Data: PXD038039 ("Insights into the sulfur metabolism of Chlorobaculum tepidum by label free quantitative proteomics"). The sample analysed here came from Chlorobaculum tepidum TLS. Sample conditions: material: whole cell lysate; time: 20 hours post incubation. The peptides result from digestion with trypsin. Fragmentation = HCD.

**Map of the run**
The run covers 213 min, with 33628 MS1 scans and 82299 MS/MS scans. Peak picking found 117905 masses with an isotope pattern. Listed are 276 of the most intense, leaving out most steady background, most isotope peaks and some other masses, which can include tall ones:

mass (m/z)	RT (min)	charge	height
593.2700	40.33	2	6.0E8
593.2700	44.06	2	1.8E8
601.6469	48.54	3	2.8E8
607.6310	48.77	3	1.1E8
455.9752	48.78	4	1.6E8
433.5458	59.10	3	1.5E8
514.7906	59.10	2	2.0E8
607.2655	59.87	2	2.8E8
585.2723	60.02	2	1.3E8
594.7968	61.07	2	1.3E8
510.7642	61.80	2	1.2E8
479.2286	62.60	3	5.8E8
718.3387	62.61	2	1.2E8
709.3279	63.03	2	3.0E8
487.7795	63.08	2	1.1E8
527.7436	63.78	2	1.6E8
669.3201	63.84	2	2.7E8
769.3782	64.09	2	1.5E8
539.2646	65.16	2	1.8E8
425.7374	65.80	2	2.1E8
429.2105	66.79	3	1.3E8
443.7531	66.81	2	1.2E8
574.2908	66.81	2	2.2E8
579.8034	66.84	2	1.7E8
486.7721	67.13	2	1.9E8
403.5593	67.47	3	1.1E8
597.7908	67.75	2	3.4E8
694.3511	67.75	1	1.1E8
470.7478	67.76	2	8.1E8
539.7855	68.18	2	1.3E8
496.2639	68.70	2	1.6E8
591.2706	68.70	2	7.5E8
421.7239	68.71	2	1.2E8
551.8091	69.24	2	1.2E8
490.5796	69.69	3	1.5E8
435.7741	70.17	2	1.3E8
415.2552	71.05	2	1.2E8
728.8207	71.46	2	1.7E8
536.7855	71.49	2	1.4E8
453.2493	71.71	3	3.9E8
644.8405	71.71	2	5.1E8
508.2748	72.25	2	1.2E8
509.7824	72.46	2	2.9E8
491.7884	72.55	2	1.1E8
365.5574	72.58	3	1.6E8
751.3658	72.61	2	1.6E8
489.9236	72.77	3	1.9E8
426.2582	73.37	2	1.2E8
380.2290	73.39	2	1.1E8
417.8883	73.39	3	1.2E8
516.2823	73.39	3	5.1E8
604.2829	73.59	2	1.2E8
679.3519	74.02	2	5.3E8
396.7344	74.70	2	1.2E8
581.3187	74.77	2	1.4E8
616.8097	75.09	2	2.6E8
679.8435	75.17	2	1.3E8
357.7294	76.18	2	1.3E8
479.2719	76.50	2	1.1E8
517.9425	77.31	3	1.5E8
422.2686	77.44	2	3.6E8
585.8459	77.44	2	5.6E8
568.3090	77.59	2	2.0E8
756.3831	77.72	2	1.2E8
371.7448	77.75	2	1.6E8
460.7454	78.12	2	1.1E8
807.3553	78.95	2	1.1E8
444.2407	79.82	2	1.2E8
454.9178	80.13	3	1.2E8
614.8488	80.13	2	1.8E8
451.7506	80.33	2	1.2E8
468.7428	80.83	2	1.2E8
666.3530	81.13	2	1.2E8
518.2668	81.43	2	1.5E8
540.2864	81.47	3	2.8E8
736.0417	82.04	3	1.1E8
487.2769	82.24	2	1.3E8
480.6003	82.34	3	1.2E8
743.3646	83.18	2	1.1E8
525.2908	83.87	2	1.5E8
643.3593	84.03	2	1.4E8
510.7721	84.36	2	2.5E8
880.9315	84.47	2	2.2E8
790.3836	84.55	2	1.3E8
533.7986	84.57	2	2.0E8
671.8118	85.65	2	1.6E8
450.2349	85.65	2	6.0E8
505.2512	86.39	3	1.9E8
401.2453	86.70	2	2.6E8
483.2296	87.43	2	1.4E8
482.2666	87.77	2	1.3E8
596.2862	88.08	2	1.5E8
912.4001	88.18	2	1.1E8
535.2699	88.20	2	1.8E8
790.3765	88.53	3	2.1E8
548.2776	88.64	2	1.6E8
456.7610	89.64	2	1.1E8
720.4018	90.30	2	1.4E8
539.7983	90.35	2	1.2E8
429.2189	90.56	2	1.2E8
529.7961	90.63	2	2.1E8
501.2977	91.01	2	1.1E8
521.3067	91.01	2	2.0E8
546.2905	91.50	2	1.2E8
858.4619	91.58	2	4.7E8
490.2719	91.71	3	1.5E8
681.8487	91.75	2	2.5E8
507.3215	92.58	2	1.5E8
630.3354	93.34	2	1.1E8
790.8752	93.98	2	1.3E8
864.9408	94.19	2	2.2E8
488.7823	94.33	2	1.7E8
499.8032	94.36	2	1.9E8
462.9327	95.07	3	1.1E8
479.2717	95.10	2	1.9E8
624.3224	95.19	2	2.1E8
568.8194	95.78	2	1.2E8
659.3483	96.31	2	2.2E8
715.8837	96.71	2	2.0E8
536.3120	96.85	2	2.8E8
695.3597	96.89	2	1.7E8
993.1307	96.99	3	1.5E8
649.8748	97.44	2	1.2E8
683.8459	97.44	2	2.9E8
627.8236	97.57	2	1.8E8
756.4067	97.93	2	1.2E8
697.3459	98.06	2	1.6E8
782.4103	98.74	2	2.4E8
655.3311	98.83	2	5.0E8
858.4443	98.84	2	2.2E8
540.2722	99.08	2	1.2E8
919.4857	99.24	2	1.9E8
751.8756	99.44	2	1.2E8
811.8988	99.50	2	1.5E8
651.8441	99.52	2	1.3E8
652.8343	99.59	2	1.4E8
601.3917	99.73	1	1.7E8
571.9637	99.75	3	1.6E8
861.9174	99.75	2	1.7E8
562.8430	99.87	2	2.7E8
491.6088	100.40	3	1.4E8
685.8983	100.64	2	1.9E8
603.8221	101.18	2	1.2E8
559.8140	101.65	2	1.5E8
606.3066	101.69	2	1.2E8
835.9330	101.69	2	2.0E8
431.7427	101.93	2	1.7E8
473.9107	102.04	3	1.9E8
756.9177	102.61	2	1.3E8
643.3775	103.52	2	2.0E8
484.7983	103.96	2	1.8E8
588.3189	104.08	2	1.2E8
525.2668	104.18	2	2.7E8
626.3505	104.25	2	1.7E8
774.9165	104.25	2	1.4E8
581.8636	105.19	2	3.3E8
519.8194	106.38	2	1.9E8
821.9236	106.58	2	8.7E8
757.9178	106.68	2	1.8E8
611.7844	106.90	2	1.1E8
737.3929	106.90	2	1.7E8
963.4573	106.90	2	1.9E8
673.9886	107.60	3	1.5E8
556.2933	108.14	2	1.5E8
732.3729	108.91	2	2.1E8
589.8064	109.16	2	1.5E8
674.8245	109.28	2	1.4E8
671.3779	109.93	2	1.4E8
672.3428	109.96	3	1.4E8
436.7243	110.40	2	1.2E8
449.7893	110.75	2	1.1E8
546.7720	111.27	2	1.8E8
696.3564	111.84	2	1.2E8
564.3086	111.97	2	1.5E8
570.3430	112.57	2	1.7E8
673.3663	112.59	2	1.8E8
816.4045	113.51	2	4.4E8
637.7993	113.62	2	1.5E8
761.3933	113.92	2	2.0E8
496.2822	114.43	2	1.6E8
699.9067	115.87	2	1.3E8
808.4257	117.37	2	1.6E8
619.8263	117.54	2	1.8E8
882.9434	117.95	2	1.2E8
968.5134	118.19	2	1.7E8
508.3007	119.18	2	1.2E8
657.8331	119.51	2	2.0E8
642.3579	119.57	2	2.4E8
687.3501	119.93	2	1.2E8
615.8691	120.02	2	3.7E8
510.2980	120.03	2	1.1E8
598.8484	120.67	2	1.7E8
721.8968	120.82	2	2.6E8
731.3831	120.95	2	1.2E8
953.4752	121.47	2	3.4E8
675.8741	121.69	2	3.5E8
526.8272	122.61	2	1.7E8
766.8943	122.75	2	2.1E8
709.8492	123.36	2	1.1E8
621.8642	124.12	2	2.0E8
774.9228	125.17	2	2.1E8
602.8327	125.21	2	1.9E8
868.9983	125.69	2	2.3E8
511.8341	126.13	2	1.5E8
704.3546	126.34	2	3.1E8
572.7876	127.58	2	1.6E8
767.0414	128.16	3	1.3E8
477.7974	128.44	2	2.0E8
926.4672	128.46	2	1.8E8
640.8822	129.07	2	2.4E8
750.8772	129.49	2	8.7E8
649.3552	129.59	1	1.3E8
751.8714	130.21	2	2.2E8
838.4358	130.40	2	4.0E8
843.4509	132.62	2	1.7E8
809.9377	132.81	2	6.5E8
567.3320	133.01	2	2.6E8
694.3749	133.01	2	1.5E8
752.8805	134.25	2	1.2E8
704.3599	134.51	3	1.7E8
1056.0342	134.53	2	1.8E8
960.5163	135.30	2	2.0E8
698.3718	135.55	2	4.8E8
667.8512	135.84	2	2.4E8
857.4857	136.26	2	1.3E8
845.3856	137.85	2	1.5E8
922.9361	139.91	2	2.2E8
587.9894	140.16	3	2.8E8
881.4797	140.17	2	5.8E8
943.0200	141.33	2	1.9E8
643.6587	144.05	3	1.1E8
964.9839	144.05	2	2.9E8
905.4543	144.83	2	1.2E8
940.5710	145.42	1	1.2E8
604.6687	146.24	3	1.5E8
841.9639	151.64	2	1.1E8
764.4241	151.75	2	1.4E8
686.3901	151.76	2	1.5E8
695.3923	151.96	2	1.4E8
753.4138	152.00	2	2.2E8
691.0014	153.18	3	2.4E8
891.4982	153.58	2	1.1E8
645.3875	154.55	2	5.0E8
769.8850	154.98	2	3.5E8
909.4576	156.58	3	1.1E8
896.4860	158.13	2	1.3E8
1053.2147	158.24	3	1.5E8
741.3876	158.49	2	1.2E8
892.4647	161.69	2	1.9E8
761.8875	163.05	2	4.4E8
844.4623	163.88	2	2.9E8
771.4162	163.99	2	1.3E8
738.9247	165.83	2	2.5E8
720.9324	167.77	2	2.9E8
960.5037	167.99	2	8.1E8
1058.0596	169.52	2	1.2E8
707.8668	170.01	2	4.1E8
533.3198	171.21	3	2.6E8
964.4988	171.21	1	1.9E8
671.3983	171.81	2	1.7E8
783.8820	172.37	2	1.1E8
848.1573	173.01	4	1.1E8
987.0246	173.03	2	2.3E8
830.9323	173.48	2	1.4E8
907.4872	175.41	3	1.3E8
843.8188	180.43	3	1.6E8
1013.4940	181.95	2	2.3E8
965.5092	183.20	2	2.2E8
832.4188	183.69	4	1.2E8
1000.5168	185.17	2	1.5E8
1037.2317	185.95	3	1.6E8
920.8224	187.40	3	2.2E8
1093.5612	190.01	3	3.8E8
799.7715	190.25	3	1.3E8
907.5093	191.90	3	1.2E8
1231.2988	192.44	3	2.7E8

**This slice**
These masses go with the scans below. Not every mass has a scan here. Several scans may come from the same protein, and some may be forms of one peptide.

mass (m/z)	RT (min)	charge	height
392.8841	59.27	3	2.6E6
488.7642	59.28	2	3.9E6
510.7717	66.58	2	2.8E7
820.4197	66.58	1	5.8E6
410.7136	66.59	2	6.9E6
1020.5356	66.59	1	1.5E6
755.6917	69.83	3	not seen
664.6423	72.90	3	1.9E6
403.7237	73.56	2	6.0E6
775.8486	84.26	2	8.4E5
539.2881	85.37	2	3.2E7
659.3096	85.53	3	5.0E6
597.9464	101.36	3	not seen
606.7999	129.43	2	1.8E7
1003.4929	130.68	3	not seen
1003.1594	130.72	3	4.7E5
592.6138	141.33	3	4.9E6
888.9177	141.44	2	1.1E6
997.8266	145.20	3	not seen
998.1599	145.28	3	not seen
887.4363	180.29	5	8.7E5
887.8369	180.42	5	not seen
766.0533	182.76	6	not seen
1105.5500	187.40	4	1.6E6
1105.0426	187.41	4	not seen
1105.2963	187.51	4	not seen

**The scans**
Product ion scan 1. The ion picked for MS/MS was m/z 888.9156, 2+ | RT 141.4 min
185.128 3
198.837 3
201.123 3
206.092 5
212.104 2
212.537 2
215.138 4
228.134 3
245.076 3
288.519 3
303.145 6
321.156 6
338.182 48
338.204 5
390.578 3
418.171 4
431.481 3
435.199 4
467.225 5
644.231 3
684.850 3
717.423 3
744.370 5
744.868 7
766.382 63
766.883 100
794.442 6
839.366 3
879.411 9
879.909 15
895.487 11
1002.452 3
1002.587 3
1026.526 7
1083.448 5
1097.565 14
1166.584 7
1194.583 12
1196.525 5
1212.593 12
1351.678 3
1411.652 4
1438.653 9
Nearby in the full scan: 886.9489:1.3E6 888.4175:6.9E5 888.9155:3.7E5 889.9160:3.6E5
Putative peptide: EDYRDAMTTLLEYR selected as M+1
Posterior probability: 99%
From: Transcriptional regulator (CT1571, Q8KC55)
Ions assigned:
  215.138 int(TL)
  245.076 b2
  321.156 y2-NH3
  338.182 y2
  435.199 int(DYR)
  467.225 y3
  684.850 y11 2+
  766.382 y12 2+
  766.883 y12 2+ M+1
  794.442 y6
  879.411 p-H2O 2+
  879.909 p-NH3 2+
  895.487 y7
  1026.526 y8
  1083.448 b9
  1097.565 y9
  1194.583 y10-H2O
  1196.525 b10
  1212.593 y10
  1351.678 y11-NH3
  1438.653 b12

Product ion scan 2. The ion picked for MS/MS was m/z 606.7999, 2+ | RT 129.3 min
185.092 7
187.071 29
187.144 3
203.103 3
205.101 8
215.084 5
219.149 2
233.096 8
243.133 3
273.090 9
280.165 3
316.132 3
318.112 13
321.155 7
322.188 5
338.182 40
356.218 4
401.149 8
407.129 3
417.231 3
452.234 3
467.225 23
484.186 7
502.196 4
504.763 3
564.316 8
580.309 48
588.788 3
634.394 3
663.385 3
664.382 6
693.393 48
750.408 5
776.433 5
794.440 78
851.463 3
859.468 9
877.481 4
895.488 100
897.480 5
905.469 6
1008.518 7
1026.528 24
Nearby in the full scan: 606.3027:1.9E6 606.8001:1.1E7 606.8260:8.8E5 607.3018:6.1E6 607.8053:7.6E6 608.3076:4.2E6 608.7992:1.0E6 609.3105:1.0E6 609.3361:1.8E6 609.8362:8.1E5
Putative peptide: DAMTTLLEYR
Posterior probability: 99%
From: Transcriptional regulator (CT1571, Q8KC55)
Ions assigned:
  185.092 int(TT-H2O)
  187.071 b2
  203.103 int(TT)
  205.101 int(MT-CO)
  215.084 int(MT-H2O)
  233.096 int(MT)
  243.133 int(LE)
  318.112 b3
  321.155 y2-NH3
  338.182 y2
  356.218 int(LLE)
  401.149 b4-H2O
  467.225 y3
  502.196 b5-H2O
  504.763 y8-H2O 2+
  580.309 y4
  693.393 y5
  776.433 y6-H2O
  794.440 y6
  877.481 y7-H2O
  895.488 y7
  1008.518 y8-H2O
  1026.528 y8

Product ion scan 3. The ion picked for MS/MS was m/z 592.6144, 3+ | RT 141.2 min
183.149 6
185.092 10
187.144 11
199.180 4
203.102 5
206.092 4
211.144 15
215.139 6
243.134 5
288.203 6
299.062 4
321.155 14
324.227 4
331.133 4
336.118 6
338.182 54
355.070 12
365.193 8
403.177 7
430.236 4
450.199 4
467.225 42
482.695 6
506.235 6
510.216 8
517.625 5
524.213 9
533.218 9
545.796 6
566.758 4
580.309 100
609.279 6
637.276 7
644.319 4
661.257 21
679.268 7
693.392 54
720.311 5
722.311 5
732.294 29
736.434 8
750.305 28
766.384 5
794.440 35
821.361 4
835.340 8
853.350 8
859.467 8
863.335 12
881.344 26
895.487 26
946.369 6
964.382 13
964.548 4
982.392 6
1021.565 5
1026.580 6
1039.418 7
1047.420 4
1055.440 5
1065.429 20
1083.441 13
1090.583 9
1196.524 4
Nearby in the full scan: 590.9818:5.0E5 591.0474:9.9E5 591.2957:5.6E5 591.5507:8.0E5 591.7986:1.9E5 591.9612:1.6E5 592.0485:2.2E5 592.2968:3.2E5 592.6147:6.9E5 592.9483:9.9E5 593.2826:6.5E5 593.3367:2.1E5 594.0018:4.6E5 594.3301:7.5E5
Compared with scan 2, the neutral mass is about 563.24 Da heavier. Shared peaks include that scan's y2, y3, y4, y5, y6 and y7. Shifted by that mass: scan 2's b2 to 750.305 (b6 here), b3 to 881.344 (b7 here).
Putative peptide: EDYRDAMTTLLEYR
Posterior probability: 99%
From: Transcriptional regulator (CT1571, Q8KC55)
Ions assigned:
  185.092 int(TT-H2O)
  187.144 int(TL-CO)
  203.102 int(TT)
  215.139 int(TL)
  243.134 int(LE)
  321.155 y2-NH3
  331.133 b5-H2O 2+
  338.182 y2
  450.199 y3-NH3
  467.225 y3
  482.695 b8-H2O 2+
  506.235 int(YRDA)
  533.218 b9-H2O 2+
  580.309 y4
  661.257 b5-H2O
  679.268 b5
  693.392 y5
  722.311 a6
  732.294 b6-H2O
  750.305 b6
  766.384 y12 2+
  794.440 y6
  853.350 a7
  863.335 b7-H2O
  881.344 b7
  895.487 y7
  964.382 b8-H2O
  982.392 b8
  1055.440 a9
  1065.429 b9-H2O
  1083.441 b9
  1196.524 b10
Likely interfering peptide: YGDISFLTLR (2+, m/z 592.82): y2 288.203, b3 336.118, y6 736.434, y8 964.548, y9 1021.565

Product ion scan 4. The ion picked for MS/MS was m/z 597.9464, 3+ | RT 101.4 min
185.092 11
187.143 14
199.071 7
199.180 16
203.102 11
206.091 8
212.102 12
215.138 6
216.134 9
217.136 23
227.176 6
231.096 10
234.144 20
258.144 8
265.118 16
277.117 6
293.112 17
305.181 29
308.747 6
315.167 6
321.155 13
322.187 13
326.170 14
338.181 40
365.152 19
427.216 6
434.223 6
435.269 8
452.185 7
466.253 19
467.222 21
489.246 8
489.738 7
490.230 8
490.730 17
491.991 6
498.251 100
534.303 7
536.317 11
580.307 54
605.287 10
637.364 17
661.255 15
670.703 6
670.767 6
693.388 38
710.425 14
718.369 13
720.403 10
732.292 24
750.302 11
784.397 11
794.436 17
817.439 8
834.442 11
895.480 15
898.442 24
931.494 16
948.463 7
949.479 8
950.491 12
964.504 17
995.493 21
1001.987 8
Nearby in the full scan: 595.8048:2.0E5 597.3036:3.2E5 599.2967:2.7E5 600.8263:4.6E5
Against scan 3, this peptide measures about 16.00 Da heavier. Recurring here: scan 3's b6, y2, y3, y4, y5, y6 and y7.
Putative peptide: EDYRDAM[Oxidation]TTLLEYR
Posterior probability: 99%
From: Transcriptional regulator (CT1571, Q8KC55)
Ions assigned:
  321.155 y2-NH3
  338.181 y2
  467.222 y3
  580.307 y4
  661.255 b5-H2O
  693.388 y5
  732.292 b6-H2O
  750.302 b6
  794.436 y6
  895.480 y7

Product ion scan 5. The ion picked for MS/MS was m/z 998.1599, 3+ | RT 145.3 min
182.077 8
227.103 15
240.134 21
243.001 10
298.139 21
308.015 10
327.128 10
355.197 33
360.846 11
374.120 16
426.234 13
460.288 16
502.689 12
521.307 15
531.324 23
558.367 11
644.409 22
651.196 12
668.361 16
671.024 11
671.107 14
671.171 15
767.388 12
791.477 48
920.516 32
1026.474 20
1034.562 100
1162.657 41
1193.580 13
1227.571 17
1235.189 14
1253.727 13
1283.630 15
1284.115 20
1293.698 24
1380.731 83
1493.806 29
Putative peptide: APEKLEDQDVDEEISMKNEFLATIAR selected as M+1
Posterior probability: 99%
From: Transcriptional regulator (CT1571, Q8KC55)
Ions assigned:
  227.103 int(PE)
  298.139 b3
  355.197 int(PEK)
  374.120 int(DEE)
  426.234 b4
  460.288 y4
  521.307 b5-H2O
  531.324 y5
  644.409 y6
  668.361 b6
  791.477 y7
  920.516 y8
  1026.474 b9
  1034.562 y9
  1162.657 y10
  1283.630 y22 2+
  1293.698 y11
  1380.731 y12
  1493.806 y13

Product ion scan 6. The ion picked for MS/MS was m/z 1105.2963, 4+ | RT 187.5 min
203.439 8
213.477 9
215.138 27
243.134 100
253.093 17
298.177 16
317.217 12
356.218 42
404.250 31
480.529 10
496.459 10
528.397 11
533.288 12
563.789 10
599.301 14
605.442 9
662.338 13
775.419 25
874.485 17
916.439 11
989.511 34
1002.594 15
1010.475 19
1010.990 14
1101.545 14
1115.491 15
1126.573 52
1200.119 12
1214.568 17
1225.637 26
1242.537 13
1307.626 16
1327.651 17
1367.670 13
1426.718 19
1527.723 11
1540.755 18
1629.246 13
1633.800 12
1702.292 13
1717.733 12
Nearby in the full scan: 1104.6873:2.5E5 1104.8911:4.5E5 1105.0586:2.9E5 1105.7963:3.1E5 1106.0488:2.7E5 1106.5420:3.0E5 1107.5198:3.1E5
Putative peptide: LELIGDNIFHHYVESDHPVTLNSMSTELVHDVLEESGIK selected as M+1
Posterior probability: 80%
Competing matches: LELIGDNIFHHYVESDHPVTLN[Deamidated]SMSTELVHDVLEESGIK - 5%; something else - 15%
From: Transcriptional regulator (CT1571, Q8KC55)
Ions assigned (top candidate):
  215.138 a2
  243.134 b2
  253.093 int(DH)
  298.177 int(PVT)
  317.217 y3
  356.218 b3
  404.250 y4
  533.288 y5
  563.789 y10 2+
  662.338 y6
  775.419 y7
  874.485 y8
  989.511 y9
  1010.475 b17 2+
  1101.545 y20 2+
  1126.573 y10
  1225.637 y11
  1307.626 b23-NH3 2+
  1367.670 b36 3+

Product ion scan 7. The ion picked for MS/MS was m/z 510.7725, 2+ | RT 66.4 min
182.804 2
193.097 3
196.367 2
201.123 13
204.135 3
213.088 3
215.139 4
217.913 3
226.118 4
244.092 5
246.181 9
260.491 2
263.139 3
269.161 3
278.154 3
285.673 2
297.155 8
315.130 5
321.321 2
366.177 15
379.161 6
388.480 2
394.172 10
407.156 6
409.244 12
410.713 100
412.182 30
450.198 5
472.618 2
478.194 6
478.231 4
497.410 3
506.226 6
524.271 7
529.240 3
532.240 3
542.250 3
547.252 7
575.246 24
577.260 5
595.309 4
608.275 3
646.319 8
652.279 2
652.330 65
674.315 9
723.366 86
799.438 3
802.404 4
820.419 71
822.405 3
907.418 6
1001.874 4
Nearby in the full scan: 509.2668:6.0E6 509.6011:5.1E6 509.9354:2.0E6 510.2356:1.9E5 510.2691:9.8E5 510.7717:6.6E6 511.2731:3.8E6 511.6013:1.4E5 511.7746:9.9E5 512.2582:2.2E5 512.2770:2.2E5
Putative peptide: SIPAGADYVK
Posterior probability: 99%
From: Transcriptional regulator (CT1571, Q8KC55)
Ions assigned:
  201.123 b2
  226.118 int(PAG)
  244.092 int(GAD)
  246.181 y2
  263.139 int(YV)
  297.155 int(PAGA)
  315.130 int(AGAD)
  407.156 int(GADY)
  409.244 y3
  410.713 y8 2+
  412.182 int(PAGAD)
  524.271 y4
  575.246 int(PAGADY)
  595.309 y5
  652.330 y6
  723.366 y7
  802.404 y8-H2O
  820.419 y8

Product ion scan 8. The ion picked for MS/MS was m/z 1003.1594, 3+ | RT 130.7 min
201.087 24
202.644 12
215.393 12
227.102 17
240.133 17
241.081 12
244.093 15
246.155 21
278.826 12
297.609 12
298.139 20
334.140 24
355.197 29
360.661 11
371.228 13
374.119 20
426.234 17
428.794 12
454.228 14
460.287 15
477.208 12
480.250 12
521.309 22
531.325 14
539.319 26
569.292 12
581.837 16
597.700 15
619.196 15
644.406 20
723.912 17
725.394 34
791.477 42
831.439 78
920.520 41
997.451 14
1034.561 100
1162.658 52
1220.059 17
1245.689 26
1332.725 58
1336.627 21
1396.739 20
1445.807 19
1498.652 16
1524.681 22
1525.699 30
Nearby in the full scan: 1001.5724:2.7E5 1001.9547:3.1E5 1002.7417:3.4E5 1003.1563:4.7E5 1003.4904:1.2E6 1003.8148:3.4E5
Putative peptide: APEKLEDQDVDEEISM[Oxidation]KNEFLATIAR
Posterior probability: 99%
From: Transcriptional regulator (CT1571, Q8KC55)
Ions assigned:
  227.102 int(PE)
  244.093 int(DQ)
  246.155 y2
  298.139 b3
  355.197 int(PEK)
  371.228 int(EKL)
  374.119 int(DEE)
  426.234 b4
  460.287 y4
  521.309 b5-H2O
  531.325 y5
  539.319 b5
  581.837 y10 2+
  644.406 y6
  791.477 y7
  920.520 y8
  1034.561 y9
  1162.658 y10
  1245.689 y11-CH4SO
  1332.725 y12-CH4SO
  1445.807 y13-CH4SO
  1498.652 b13

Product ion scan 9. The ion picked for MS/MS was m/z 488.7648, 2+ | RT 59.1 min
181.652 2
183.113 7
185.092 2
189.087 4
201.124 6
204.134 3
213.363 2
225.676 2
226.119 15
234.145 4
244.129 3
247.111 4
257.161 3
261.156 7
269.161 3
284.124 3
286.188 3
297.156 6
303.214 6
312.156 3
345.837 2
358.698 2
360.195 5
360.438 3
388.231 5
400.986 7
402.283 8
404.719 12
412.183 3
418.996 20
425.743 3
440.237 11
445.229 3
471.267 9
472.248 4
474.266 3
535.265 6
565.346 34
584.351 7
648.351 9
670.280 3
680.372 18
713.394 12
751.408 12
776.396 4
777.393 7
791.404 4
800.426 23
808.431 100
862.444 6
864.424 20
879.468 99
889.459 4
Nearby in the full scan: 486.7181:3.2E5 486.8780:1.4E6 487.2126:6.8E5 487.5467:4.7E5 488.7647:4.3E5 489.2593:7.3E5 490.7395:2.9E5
Putative peptide: PAGADYVKR
Posterior probability: 99%
From: Transcriptional regulator (CT1571, Q8KC55)
Ions assigned:
  226.119 b3
  269.161 a4
  286.188 y2-NH3
  297.156 b4
  303.214 y2
  402.283 y3
  404.719 y7 2+
  412.183 b5
  440.237 y8 2+
  565.346 y4
  680.372 y5
  751.408 y6
  791.404 y7-NH3
  808.431 y7
  862.444 y8-NH3
  879.468 y8

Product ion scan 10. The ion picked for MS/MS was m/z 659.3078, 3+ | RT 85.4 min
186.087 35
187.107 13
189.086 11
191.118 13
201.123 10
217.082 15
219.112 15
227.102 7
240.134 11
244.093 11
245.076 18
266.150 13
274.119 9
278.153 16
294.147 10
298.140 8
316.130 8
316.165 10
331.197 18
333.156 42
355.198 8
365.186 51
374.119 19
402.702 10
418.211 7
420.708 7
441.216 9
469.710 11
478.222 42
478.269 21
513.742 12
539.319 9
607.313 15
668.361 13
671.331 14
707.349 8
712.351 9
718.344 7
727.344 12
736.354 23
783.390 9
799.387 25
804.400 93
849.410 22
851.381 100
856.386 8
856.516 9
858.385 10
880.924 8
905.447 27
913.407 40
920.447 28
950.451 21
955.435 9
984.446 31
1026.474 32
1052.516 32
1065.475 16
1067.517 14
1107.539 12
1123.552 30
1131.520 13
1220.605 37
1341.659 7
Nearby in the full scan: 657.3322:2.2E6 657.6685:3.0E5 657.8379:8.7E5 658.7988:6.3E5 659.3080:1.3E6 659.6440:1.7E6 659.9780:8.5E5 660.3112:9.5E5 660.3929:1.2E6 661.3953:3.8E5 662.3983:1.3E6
Putative peptide: APEKLEDQDVDEEISMK
Posterior probability: 99%
From: Transcriptional regulator (CT1571, Q8KC55)
Ions assigned:
  278.153 y2
  298.140 b3
  355.198 int(PEK)
  365.186 y3
  374.119 int(DEE)
  478.269 y4
  513.742 b9 2+
  539.319 b5
  607.313 y5
  668.361 b6
  712.351 int(PEKLED)
  718.344 y6-H2O
  736.354 y6
  783.390 b7
  851.381 y7
  950.451 y8
  1026.474 b9
  1065.475 y9
  1107.539 b10-H2O
Likely interfering peptide: NAFAGESQAFM[Oxidation]K (2+, m/z 658.80): b2 186.087, y2 294.147, b3 333.156, y3 441.216, y6 727.344, y7 856.386, y8 913.407, y9 984.446, y10 1131.520

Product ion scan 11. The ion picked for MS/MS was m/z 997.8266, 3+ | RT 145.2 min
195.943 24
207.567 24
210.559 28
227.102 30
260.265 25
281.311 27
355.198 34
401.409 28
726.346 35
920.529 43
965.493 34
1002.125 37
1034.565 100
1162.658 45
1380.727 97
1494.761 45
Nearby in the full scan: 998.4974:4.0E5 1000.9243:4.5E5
Compared with scan 8, this peptide measures about 16.00 Da lighter. Recurring here: scan 8's y8, y9 and y10.
Putative peptide: APEKLEDQDVDEEISMKNEFLATIAR
Posterior probability: 60%
Competing matches: something else - 40%
From: Transcriptional regulator (CT1571, Q8KC55), if the peptide is right
Ions assigned:
  227.102 int(PE)
  355.198 int(PEK)
  920.529 y8
  1034.565 y9
  1162.658 y10
  1380.727 y12

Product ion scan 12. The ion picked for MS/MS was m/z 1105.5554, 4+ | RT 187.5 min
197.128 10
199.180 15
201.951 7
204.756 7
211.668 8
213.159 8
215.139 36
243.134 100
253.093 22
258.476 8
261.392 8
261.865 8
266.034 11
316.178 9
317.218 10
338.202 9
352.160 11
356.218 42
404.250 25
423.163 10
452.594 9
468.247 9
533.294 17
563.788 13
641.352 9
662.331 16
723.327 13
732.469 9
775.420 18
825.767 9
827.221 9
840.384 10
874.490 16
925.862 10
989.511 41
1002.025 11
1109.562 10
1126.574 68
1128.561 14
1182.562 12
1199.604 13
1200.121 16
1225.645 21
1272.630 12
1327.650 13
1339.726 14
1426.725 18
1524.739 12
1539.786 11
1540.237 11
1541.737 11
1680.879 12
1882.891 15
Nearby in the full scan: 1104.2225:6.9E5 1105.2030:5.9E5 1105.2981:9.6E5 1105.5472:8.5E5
Putative peptide: LELIGDNIFHHYVESDHPVTLNSMSTELVHDVLEESGIK selected as M+2
Posterior probability: 90%
From: Transcriptional regulator (CT1571, Q8KC55)
Ions assigned:
  197.128 int(PV)
  213.159 int(LV)
  215.139 a2
  243.134 b2
  253.093 int(DH)
  317.218 y3
  338.202 b3-H2O
  352.160 int(VHD)
  356.218 b3
  404.250 y4
  533.294 y5
  563.788 y10 2+
  641.352 b6
  662.331 y6
  775.420 y7
  874.490 y8
  989.511 y9
  1109.562 y10-NH3
  1126.574 y10
  1199.604 y22 2+
  1225.645 y11
  1272.630 b22 2+
  1540.237 b27 2+
  1882.891 b16

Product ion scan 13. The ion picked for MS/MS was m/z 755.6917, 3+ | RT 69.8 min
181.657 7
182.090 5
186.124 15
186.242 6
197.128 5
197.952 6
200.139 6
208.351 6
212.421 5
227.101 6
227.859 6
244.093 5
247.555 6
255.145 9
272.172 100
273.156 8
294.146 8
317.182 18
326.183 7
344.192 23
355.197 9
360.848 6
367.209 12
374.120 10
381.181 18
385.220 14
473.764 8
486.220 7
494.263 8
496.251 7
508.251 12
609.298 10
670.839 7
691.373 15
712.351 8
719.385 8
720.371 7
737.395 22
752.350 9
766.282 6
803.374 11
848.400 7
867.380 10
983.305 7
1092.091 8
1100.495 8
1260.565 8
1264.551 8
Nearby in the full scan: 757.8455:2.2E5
Putative peptide: SGKAPEKLEDQDVDEEISM[Oxidation]K selected as M+1
Posterior probability: 90%
From: Transcriptional regulator (CT1571, Q8KC55)
Ions assigned:
  182.090 y3-H2O 2+
  255.145 b3-H2O
  273.156 b3
  294.146 y2
  317.182 y3-CH4SO
  326.183 b4-H2O
  344.192 b4
  381.181 y3
  494.263 y4
  752.350 y6
  803.374 y7-CH4SO
  867.380 y7
  1260.565 y11-CH4SO

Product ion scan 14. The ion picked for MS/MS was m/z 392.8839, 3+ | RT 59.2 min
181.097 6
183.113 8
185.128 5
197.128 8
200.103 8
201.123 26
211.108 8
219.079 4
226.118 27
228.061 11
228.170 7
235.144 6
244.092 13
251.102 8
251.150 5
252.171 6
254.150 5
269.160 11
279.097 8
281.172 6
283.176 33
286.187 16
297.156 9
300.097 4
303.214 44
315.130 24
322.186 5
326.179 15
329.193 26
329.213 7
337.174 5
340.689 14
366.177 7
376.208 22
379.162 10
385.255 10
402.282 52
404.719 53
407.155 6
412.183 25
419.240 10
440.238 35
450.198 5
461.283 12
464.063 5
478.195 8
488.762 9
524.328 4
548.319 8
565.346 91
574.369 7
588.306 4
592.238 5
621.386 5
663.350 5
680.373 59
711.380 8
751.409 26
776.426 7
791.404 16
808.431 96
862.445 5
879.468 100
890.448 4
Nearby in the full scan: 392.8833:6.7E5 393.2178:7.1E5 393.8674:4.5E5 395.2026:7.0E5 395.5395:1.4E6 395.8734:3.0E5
Against scan 7, the neutral mass is about 156.10 Da heavier. Recurring here: that scan's b2. Moved by the same mass: scan 7's y2 to 402.282 (y3 here), y3 to 565.346 (y4 here), y4 to 680.373 (y5 here), y5 to 751.409 (y6 here), y6 to 808.431 (y7 here).
Putative peptide: SIPAGADYVKR
Posterior probability: 99%
From: Transcriptional regulator (CT1571, Q8KC55)
Ions assigned:
  183.113 b2-H2O
  200.103 int(AGA)
  201.123 b2
  226.118 int(PAG)
  228.170 int(VK)
  244.092 int(GAD)
  251.102 int(DY-CO)
  279.097 int(DY)
  283.176 y4 2+
  286.187 y2-NH3
  297.156 int(PAGA)
  303.214 y2
  315.130 int(AGAD)
  326.179 y9 3+
  340.689 y5 2+
  376.208 y6 2+
  385.255 y3-NH3
  402.282 y3
  404.719 y7 2+
  407.155 int(GADY)
  412.183 int(PAGAD)
  440.238 y8 2+
  488.762 y9 2+
  548.319 y4-NH3
  565.346 y4
  663.350 y5-NH3
  680.373 y5
  751.409 y6
  791.404 y7-NH3
  808.431 y7
  862.445 y8-NH3
  879.468 y8

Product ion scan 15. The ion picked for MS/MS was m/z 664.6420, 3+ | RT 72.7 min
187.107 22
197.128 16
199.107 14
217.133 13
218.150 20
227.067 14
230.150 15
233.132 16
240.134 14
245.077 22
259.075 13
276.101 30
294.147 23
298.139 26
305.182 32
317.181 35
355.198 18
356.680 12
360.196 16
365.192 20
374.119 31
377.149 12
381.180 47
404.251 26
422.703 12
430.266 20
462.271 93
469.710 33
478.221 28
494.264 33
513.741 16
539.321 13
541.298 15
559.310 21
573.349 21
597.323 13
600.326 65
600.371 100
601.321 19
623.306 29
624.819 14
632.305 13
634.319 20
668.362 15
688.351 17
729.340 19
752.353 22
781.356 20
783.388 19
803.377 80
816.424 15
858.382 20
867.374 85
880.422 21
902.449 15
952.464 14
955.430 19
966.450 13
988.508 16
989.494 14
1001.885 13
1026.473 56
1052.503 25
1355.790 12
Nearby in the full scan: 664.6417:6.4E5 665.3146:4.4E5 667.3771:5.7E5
Relative to scan 10, the neutral mass is about 16.00 Da heavier. Shared peaks include scan 10's b3, b5, b6, b7, b9 and b9 2+. Shifted by that mass: that scan's y2 to 294.147, y3 to 381.180, y4 to 494.264, y5 to 623.306, y6 to 752.353.
Putative peptide: APEKLEDQDVDEEISM[Oxidation]K
Posterior probability: 99%
From: Transcriptional regulator (CT1571, Q8KC55)
Ions assigned:
  230.150 y2-CH4SO
  294.147 y2
  298.139 b3
  317.181 y3-CH4SO
  355.198 int(PEK)
  374.119 int(DEE)
  381.180 y3
  430.266 y4-CH4SO
  494.264 y4
  513.741 b9 2+
  539.321 b5
  559.310 y5-CH4SO
  597.323 int(PEKLE)
  623.306 y5
  668.362 b6
  688.351 y6-CH4SO
  752.353 y6
  783.388 b7
  803.377 y7-CH4SO
  867.374 y7
  902.449 y8-CH4SO
  966.450 y8
  1026.473 b9
Likely interfering peptide: M[Oxidation]QTAVM[Oxidation]GDPFAK (2+, m/z 664.31): y2 218.150, b2 276.101, b3 377.149, y4 462.271, y6 634.319, y7 781.356, y8 880.422, y10 1052.503

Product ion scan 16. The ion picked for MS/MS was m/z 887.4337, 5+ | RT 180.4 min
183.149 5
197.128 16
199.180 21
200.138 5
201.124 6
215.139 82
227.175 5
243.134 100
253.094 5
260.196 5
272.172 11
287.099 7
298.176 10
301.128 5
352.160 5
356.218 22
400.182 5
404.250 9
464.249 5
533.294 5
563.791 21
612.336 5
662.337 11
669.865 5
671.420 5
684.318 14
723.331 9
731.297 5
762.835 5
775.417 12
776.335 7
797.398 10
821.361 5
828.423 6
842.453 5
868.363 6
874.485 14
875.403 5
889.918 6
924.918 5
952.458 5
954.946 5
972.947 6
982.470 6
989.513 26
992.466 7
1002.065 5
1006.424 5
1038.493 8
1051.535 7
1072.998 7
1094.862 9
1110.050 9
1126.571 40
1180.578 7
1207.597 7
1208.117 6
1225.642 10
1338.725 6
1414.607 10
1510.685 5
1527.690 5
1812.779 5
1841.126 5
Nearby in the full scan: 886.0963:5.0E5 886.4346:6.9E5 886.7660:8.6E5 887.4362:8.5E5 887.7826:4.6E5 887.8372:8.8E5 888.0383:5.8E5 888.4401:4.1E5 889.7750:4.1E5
Putative peptide: LELIGDNIFHHYVESDHPVTLNSM[Oxidation]STELVHDVLEESGIK
Posterior probability: 90%
From: Transcriptional regulator (CT1571, Q8KC55)
Ions assigned:
  197.128 int(PV)
  199.180 int(LI-CO)
  201.124 int(VT)
  215.139 a2
  227.175 int(LI)
  243.134 b2
  253.094 int(DH)
  260.196 y2
  287.099 int(GDN)
  298.176 int(PVT)
  301.128 int(HY)
  352.160 int(VHD)
  356.218 b3
  400.182 int(IGDN)
  404.250 y4
  533.294 y5
  563.791 y10 2+
  612.336 int(PVTLNS)
  662.337 y6
  669.865 y12 2+
  775.417 y7
  828.423 y15 2+
  874.485 y8
  989.513 y9
  1126.571 y10
  1207.597 y22 2+
  1225.642 y11
  1338.725 y12

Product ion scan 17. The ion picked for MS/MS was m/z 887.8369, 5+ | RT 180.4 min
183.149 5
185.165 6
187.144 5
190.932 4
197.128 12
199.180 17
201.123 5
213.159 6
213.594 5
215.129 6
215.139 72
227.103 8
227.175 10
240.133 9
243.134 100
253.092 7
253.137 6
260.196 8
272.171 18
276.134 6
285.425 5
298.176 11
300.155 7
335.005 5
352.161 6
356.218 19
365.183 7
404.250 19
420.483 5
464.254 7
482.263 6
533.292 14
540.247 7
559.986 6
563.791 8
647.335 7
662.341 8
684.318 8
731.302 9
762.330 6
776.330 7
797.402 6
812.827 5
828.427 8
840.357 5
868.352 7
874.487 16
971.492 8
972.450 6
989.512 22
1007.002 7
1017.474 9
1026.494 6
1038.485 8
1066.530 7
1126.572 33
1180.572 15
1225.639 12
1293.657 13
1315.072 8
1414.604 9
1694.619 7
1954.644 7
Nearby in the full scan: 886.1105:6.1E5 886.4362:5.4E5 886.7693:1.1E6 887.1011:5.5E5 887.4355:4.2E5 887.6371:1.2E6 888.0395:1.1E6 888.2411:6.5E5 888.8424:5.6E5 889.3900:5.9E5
Putative peptide: LELIGDNIFHHYVESDHPVTLNSM[Oxidation]STELVHDVLEESGIK selected as M+2
Posterior probability: 40%
Competing matches: LELIGDN[Deamidated]IFHHYVESDHPVTLNSM[Oxidation]STELVHDVLEESGIK selected as M+1 - 25%; LELIGDNIFHHYVESDHPVTLN[Deamidated]SM[Oxidation]STELVHDVLEESGIK selected as M+1 - 20%; something else - 15%
From: Transcriptional regulator (CT1571, Q8KC55)
Ions assigned (top candidate):
  185.165 int(LV-CO)
  197.128 int(PV)
  199.180 int(LI-CO)
  201.123 int(VT)
  213.159 int(LV)
  215.139 a2
  227.175 int(LI)
  243.134 b2
  253.092 int(DH)
  260.196 y2
  298.176 int(PVT)
  352.161 int(VHD)
  356.218 b3
  404.250 y4
  533.292 y5
  563.791 y10 2+
  662.341 y6
  828.427 y15 2+
  874.487 y8
  989.512 y9
  1126.572 y10
  1225.639 y11

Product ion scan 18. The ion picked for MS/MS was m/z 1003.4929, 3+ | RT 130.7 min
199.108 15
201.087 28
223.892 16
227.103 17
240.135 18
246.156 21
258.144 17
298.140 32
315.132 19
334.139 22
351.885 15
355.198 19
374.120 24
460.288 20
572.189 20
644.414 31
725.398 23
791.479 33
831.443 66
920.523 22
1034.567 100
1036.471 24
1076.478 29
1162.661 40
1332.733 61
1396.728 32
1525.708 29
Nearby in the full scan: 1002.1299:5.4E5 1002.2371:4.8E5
Putative peptide: APEKLEDQDVDEEISM[Oxidation]KNEFLATIAR selected as M+1
Posterior probability: 90%
From: Transcriptional regulator (CT1571, Q8KC55)
Ions assigned:
  199.108 int(PE-CO)
  227.103 int(PE)
  240.135 int(EK-H2O)
  246.156 y2
  258.144 int(EK)
  298.140 b3
  355.198 int(PEK)
  374.120 int(DEE)
  460.288 y4
  644.414 y6
  791.479 y7
  920.523 y8
  1034.567 y9
  1162.661 y10
  1332.733 y12-CH4SO
  1396.728 y12

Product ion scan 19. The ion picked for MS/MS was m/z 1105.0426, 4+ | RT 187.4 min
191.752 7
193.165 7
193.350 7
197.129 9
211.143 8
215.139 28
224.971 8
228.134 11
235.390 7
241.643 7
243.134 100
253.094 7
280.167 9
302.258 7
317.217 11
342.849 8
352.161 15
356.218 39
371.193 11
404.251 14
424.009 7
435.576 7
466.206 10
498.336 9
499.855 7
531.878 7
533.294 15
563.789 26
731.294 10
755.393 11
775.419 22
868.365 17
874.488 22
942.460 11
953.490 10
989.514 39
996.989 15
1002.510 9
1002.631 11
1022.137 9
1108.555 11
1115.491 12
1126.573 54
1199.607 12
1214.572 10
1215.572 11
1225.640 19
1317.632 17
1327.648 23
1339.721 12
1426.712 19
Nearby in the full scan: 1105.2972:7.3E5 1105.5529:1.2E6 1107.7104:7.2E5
Relative to scan 16, the neutral mass is about 15.99 Da lighter. The peaks in common include that scan's y4, y5, y7, y8, y9, y10, y10 2+ and y11. Moved by the same mass, divided by the ion's charge: scan 16's y22 2+ to 1199.607.
Putative peptide: LELIGDNIFHHYVESDHPVTLNSMSTELVHDVLEESGIK
Posterior probability: 90%
From: Transcriptional regulator (CT1571, Q8KC55)
Ions assigned:
  197.129 int(PV)
  215.139 a2
  228.134 int(NI)
  243.134 b2
  253.094 int(DH)
  317.217 y3
  352.161 int(VHD)
  356.218 b3
  404.251 y4
  533.294 y5
  563.789 y10 2+
  755.393 b7
  775.419 y7
  874.488 y8
  989.514 y9
  1126.573 y10
  1199.607 y22 2+
  1225.640 y11

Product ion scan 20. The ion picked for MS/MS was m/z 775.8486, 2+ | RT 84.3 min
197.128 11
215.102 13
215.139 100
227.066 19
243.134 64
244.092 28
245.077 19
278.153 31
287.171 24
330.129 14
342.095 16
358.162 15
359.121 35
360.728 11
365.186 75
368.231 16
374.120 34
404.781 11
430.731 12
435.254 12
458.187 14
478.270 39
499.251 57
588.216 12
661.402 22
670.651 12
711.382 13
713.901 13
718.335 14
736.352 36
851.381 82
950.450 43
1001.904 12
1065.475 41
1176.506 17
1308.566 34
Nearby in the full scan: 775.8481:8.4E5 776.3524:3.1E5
Against scan 10, this peptide measures about 425.22 Da lighter. The peaks in common include scan 10's y2, y3, y4, y6, y7, y8 and y9. Shifted by that mass: that scan's b7 to 358.162 (b3 here).
Putative peptide: LEDQDVDEEISMK
Posterior probability: 99%
From: Transcriptional regulator (CT1571, Q8KC55)
Ions assigned:
  215.102 int(DV)
  215.139 a2
  227.066 int(ED-H2O)
  243.134 b2
  244.092 int(DQ)
  245.077 int(ED)
  278.153 y2
  330.129 int(DVD)
  358.162 b3
  359.121 int(DQD)
  365.186 y3
  374.120 int(DEE)
  458.187 int(DQDV)
  478.270 y4
  736.352 y6
  851.381 y7
  950.450 y8
  1065.475 y9
  1176.506 y10-NH3
  1308.566 y11

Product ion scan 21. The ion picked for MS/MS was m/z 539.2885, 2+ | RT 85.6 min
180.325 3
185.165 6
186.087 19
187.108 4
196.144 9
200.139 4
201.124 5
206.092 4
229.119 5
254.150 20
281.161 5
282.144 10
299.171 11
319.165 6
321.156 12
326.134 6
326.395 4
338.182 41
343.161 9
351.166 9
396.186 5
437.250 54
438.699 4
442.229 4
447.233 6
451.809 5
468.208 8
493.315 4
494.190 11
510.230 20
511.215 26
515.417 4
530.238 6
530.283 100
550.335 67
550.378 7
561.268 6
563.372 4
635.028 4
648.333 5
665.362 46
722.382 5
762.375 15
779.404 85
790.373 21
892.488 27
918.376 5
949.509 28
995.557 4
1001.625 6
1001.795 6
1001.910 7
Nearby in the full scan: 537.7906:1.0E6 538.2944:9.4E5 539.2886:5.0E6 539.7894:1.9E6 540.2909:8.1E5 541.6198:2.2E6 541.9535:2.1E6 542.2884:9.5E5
Putative peptide: QGINDIVYR
Posterior probability: 99%
From: Transcriptional regulator (CT1571, Q8KC55)
Ions assigned:
  186.087 b2
  201.124 int(DI-CO)
  229.119 int(DI)
  281.161 b3-H2O
  282.144 b3-NH3
  299.171 b3
  321.156 y2-NH3
  338.182 y2
  343.161 int(IND)
  396.186 b4-NH3
  437.250 y3
  442.229 int(NDIV)
  510.230 b5-H2O
  511.215 b5-NH3
  530.283 p-H2O 2+
  550.335 y4
  648.333 y5-NH3
  665.362 y5
  722.382 b7-H2O
  762.375 y6-NH3
  779.404 y6
  892.488 y7
  949.509 y8

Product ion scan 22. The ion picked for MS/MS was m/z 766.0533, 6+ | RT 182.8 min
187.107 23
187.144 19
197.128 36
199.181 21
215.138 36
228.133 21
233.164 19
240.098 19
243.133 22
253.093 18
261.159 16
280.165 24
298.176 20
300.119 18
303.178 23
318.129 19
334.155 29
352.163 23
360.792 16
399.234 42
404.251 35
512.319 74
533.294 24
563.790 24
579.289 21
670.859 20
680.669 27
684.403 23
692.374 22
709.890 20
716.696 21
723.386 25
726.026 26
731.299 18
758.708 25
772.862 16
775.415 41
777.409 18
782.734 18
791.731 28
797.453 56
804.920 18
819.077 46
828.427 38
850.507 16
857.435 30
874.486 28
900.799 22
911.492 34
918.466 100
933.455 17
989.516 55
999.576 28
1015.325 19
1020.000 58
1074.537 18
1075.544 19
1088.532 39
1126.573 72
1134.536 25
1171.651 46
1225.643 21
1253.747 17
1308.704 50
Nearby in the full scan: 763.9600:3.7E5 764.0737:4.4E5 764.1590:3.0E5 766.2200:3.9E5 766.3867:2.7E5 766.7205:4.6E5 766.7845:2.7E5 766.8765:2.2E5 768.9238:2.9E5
Putative peptide: RLELIGDNIFHHYVESDHPVTLNSM[Oxidation]STELVHDVLEESGIK selected as M+2
Posterior probability: 95%
From: Transcriptional regulator (CT1571, Q8KC55)
Ions assigned:
  187.144 int(TL-CO)
  197.128 int(PV)
  215.138 int(TL)
  228.133 int(NI)
  233.164 int(IF-CO)
  243.133 int(LE)
  253.093 int(DH)
  261.159 int(IF)
  280.165 int(PVT-H2O)
  298.176 int(PVT)
  300.119 int(STE-H2O)
  318.129 int(STE)
  352.163 int(VHD)
  399.234 b3
  404.251 y4
  512.319 b4
  533.294 y5
  563.790 y10 2+
  723.386 b12 2+
  726.026 b18 3+
  775.415 y7
  797.453 b7
  804.920 b13 2+
  828.427 y15 2+
  874.486 y8
  900.799 b23 3+
  911.492 b8
  989.516 y9
  1020.000 b17 2+
  1088.532 b18 2+
  1126.573 y10
  1171.651 b10
  1225.643 y11
  1308.704 b11

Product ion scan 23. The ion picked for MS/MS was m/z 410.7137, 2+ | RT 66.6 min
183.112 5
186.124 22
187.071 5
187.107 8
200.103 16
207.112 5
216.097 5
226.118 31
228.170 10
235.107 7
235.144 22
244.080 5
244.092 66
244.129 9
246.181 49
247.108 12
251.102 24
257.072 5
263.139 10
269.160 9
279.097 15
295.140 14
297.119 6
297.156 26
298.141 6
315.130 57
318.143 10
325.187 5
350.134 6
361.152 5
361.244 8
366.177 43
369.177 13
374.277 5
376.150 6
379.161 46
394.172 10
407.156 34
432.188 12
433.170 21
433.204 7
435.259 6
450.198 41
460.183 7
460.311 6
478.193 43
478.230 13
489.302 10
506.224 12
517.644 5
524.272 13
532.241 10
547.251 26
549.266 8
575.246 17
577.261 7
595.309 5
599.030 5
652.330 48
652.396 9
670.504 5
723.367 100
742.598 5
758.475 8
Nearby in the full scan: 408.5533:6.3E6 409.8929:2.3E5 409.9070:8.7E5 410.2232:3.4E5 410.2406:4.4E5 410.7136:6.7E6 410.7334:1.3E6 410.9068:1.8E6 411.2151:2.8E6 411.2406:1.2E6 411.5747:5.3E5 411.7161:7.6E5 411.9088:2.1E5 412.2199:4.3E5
Relative to scan 9, this peptide measures about 156.10 Da lighter. Recurring here: that scan's b3 and b4. Moved by the same mass: that scan's y3 to 246.181 (y2 here), y5 to 524.272 (y4 here), y6 to 595.309 (y5 here), y7 to 652.330 (y6 here), y8 to 723.367 (y7 here).
Putative peptide: PAGADYVK
Posterior probability: 98%
From: Transcriptional regulator (CT1571, Q8KC55)
Ions assigned:
  200.103 int(AGA)
  226.118 b3
  228.170 y2-H2O
  244.092 int(GAD)
  246.181 y2
  269.160 a4
  297.156 b4
  315.130 int(AGAD)
  350.134 int(ADY)
  394.172 b5-H2O
  407.156 int(GADY)
  524.272 y4
  547.251 a6
  575.246 b6
  595.309 y5
  652.330 y6
  723.367 y7

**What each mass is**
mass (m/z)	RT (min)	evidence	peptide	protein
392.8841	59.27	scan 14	SIPAGADYVKR	Transcriptional regulator (Q8KC55)
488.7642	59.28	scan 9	PAGADYVKR	Transcriptional regulator (Q8KC55)
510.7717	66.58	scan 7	SIPAGADYVK	Transcriptional regulator (Q8KC55)
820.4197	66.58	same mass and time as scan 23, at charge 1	PAGADYVK	Transcriptional regulator (Q8KC55)
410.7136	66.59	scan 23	PAGADYVK	Transcriptional regulator (Q8KC55)
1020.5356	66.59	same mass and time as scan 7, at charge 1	SIPAGADYVK	Transcriptional regulator (Q8KC55)
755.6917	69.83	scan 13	SGKAPEKLEDQDVDEEISM[Oxidation]K selected as M+1	Transcriptional regulator (Q8KC55)
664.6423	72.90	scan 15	APEKLEDQDVDEEISM[Oxidation]K	Transcriptional regulator (Q8KC55)
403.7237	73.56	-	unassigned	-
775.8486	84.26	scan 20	LEDQDVDEEISMK	Transcriptional regulator (Q8KC55)
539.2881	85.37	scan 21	QGINDIVYR	Transcriptional regulator (Q8KC55)
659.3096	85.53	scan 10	APEKLEDQDVDEEISMK	Transcriptional regulator (Q8KC55)
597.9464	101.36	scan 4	EDYRDAM[Oxidation]TTLLEYR	Transcriptional regulator (Q8KC55)
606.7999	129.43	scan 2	DAMTTLLEYR	Transcriptional regulator (Q8KC55)
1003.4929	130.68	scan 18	APEKLEDQDVDEEISM[Oxidation]KNEFLATIAR selected as M+1	Transcriptional regulator (Q8KC55)
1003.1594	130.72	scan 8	APEKLEDQDVDEEISM[Oxidation]KNEFLATIAR	Transcriptional regulator (Q8KC55)
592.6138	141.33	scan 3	EDYRDAMTTLLEYR	Transcriptional regulator (Q8KC55)
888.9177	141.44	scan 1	EDYRDAMTTLLEYR selected as M+1	Transcriptional regulator (Q8KC55)
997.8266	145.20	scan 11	APEKLEDQDVDEEISMKNEFLATIAR (uncertain)	Transcriptional regulator (Q8KC55), if the peptide is right
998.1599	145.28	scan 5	APEKLEDQDVDEEISMKNEFLATIAR selected as M+1	Transcriptional regulator (Q8KC55)
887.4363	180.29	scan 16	LELIGDNIFHHYVESDHPVTLNSM[Oxidation]STELVHDVLEESGIK	Transcriptional regulator (Q8KC55)
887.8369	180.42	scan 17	LELIGDNIFHHYVESDHPVTLNSM[Oxidation]STELVHDVLEESGIK selected as M+2 (uncertain)	Transcriptional regulator (Q8KC55)
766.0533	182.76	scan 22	RLELIGDNIFHHYVESDHPVTLNSM[Oxidation]STELVHDVLEESGIK selected as M+2	Transcriptional regulator (Q8KC55)
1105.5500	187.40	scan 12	LELIGDNIFHHYVESDHPVTLNSMSTELVHDVLEESGIK selected as M+2	Transcriptional regulator (Q8KC55)
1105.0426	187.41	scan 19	LELIGDNIFHHYVESDHPVTLNSMSTELVHDVLEESGIK	Transcriptional regulator (Q8KC55)
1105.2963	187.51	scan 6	LELIGDNIFHHYVESDHPVTLNSMSTELVHDVLEESGIK selected as M+1 (uncertain)	Transcriptional regulator (Q8KC55)

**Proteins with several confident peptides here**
- Scans 1, 2, 3, 4, 5, 6, 7, 8, 9, 10, 12, 13, 14, 15, 16, 17, 18, 19, 20, 21, 22 and 23: 13 peptides of Transcriptional regulator (CT1571, Q8KC55). These scans cover residues 23-72, 94-102 and 140-182 of its 412 residues. Scan 11 may belong here too.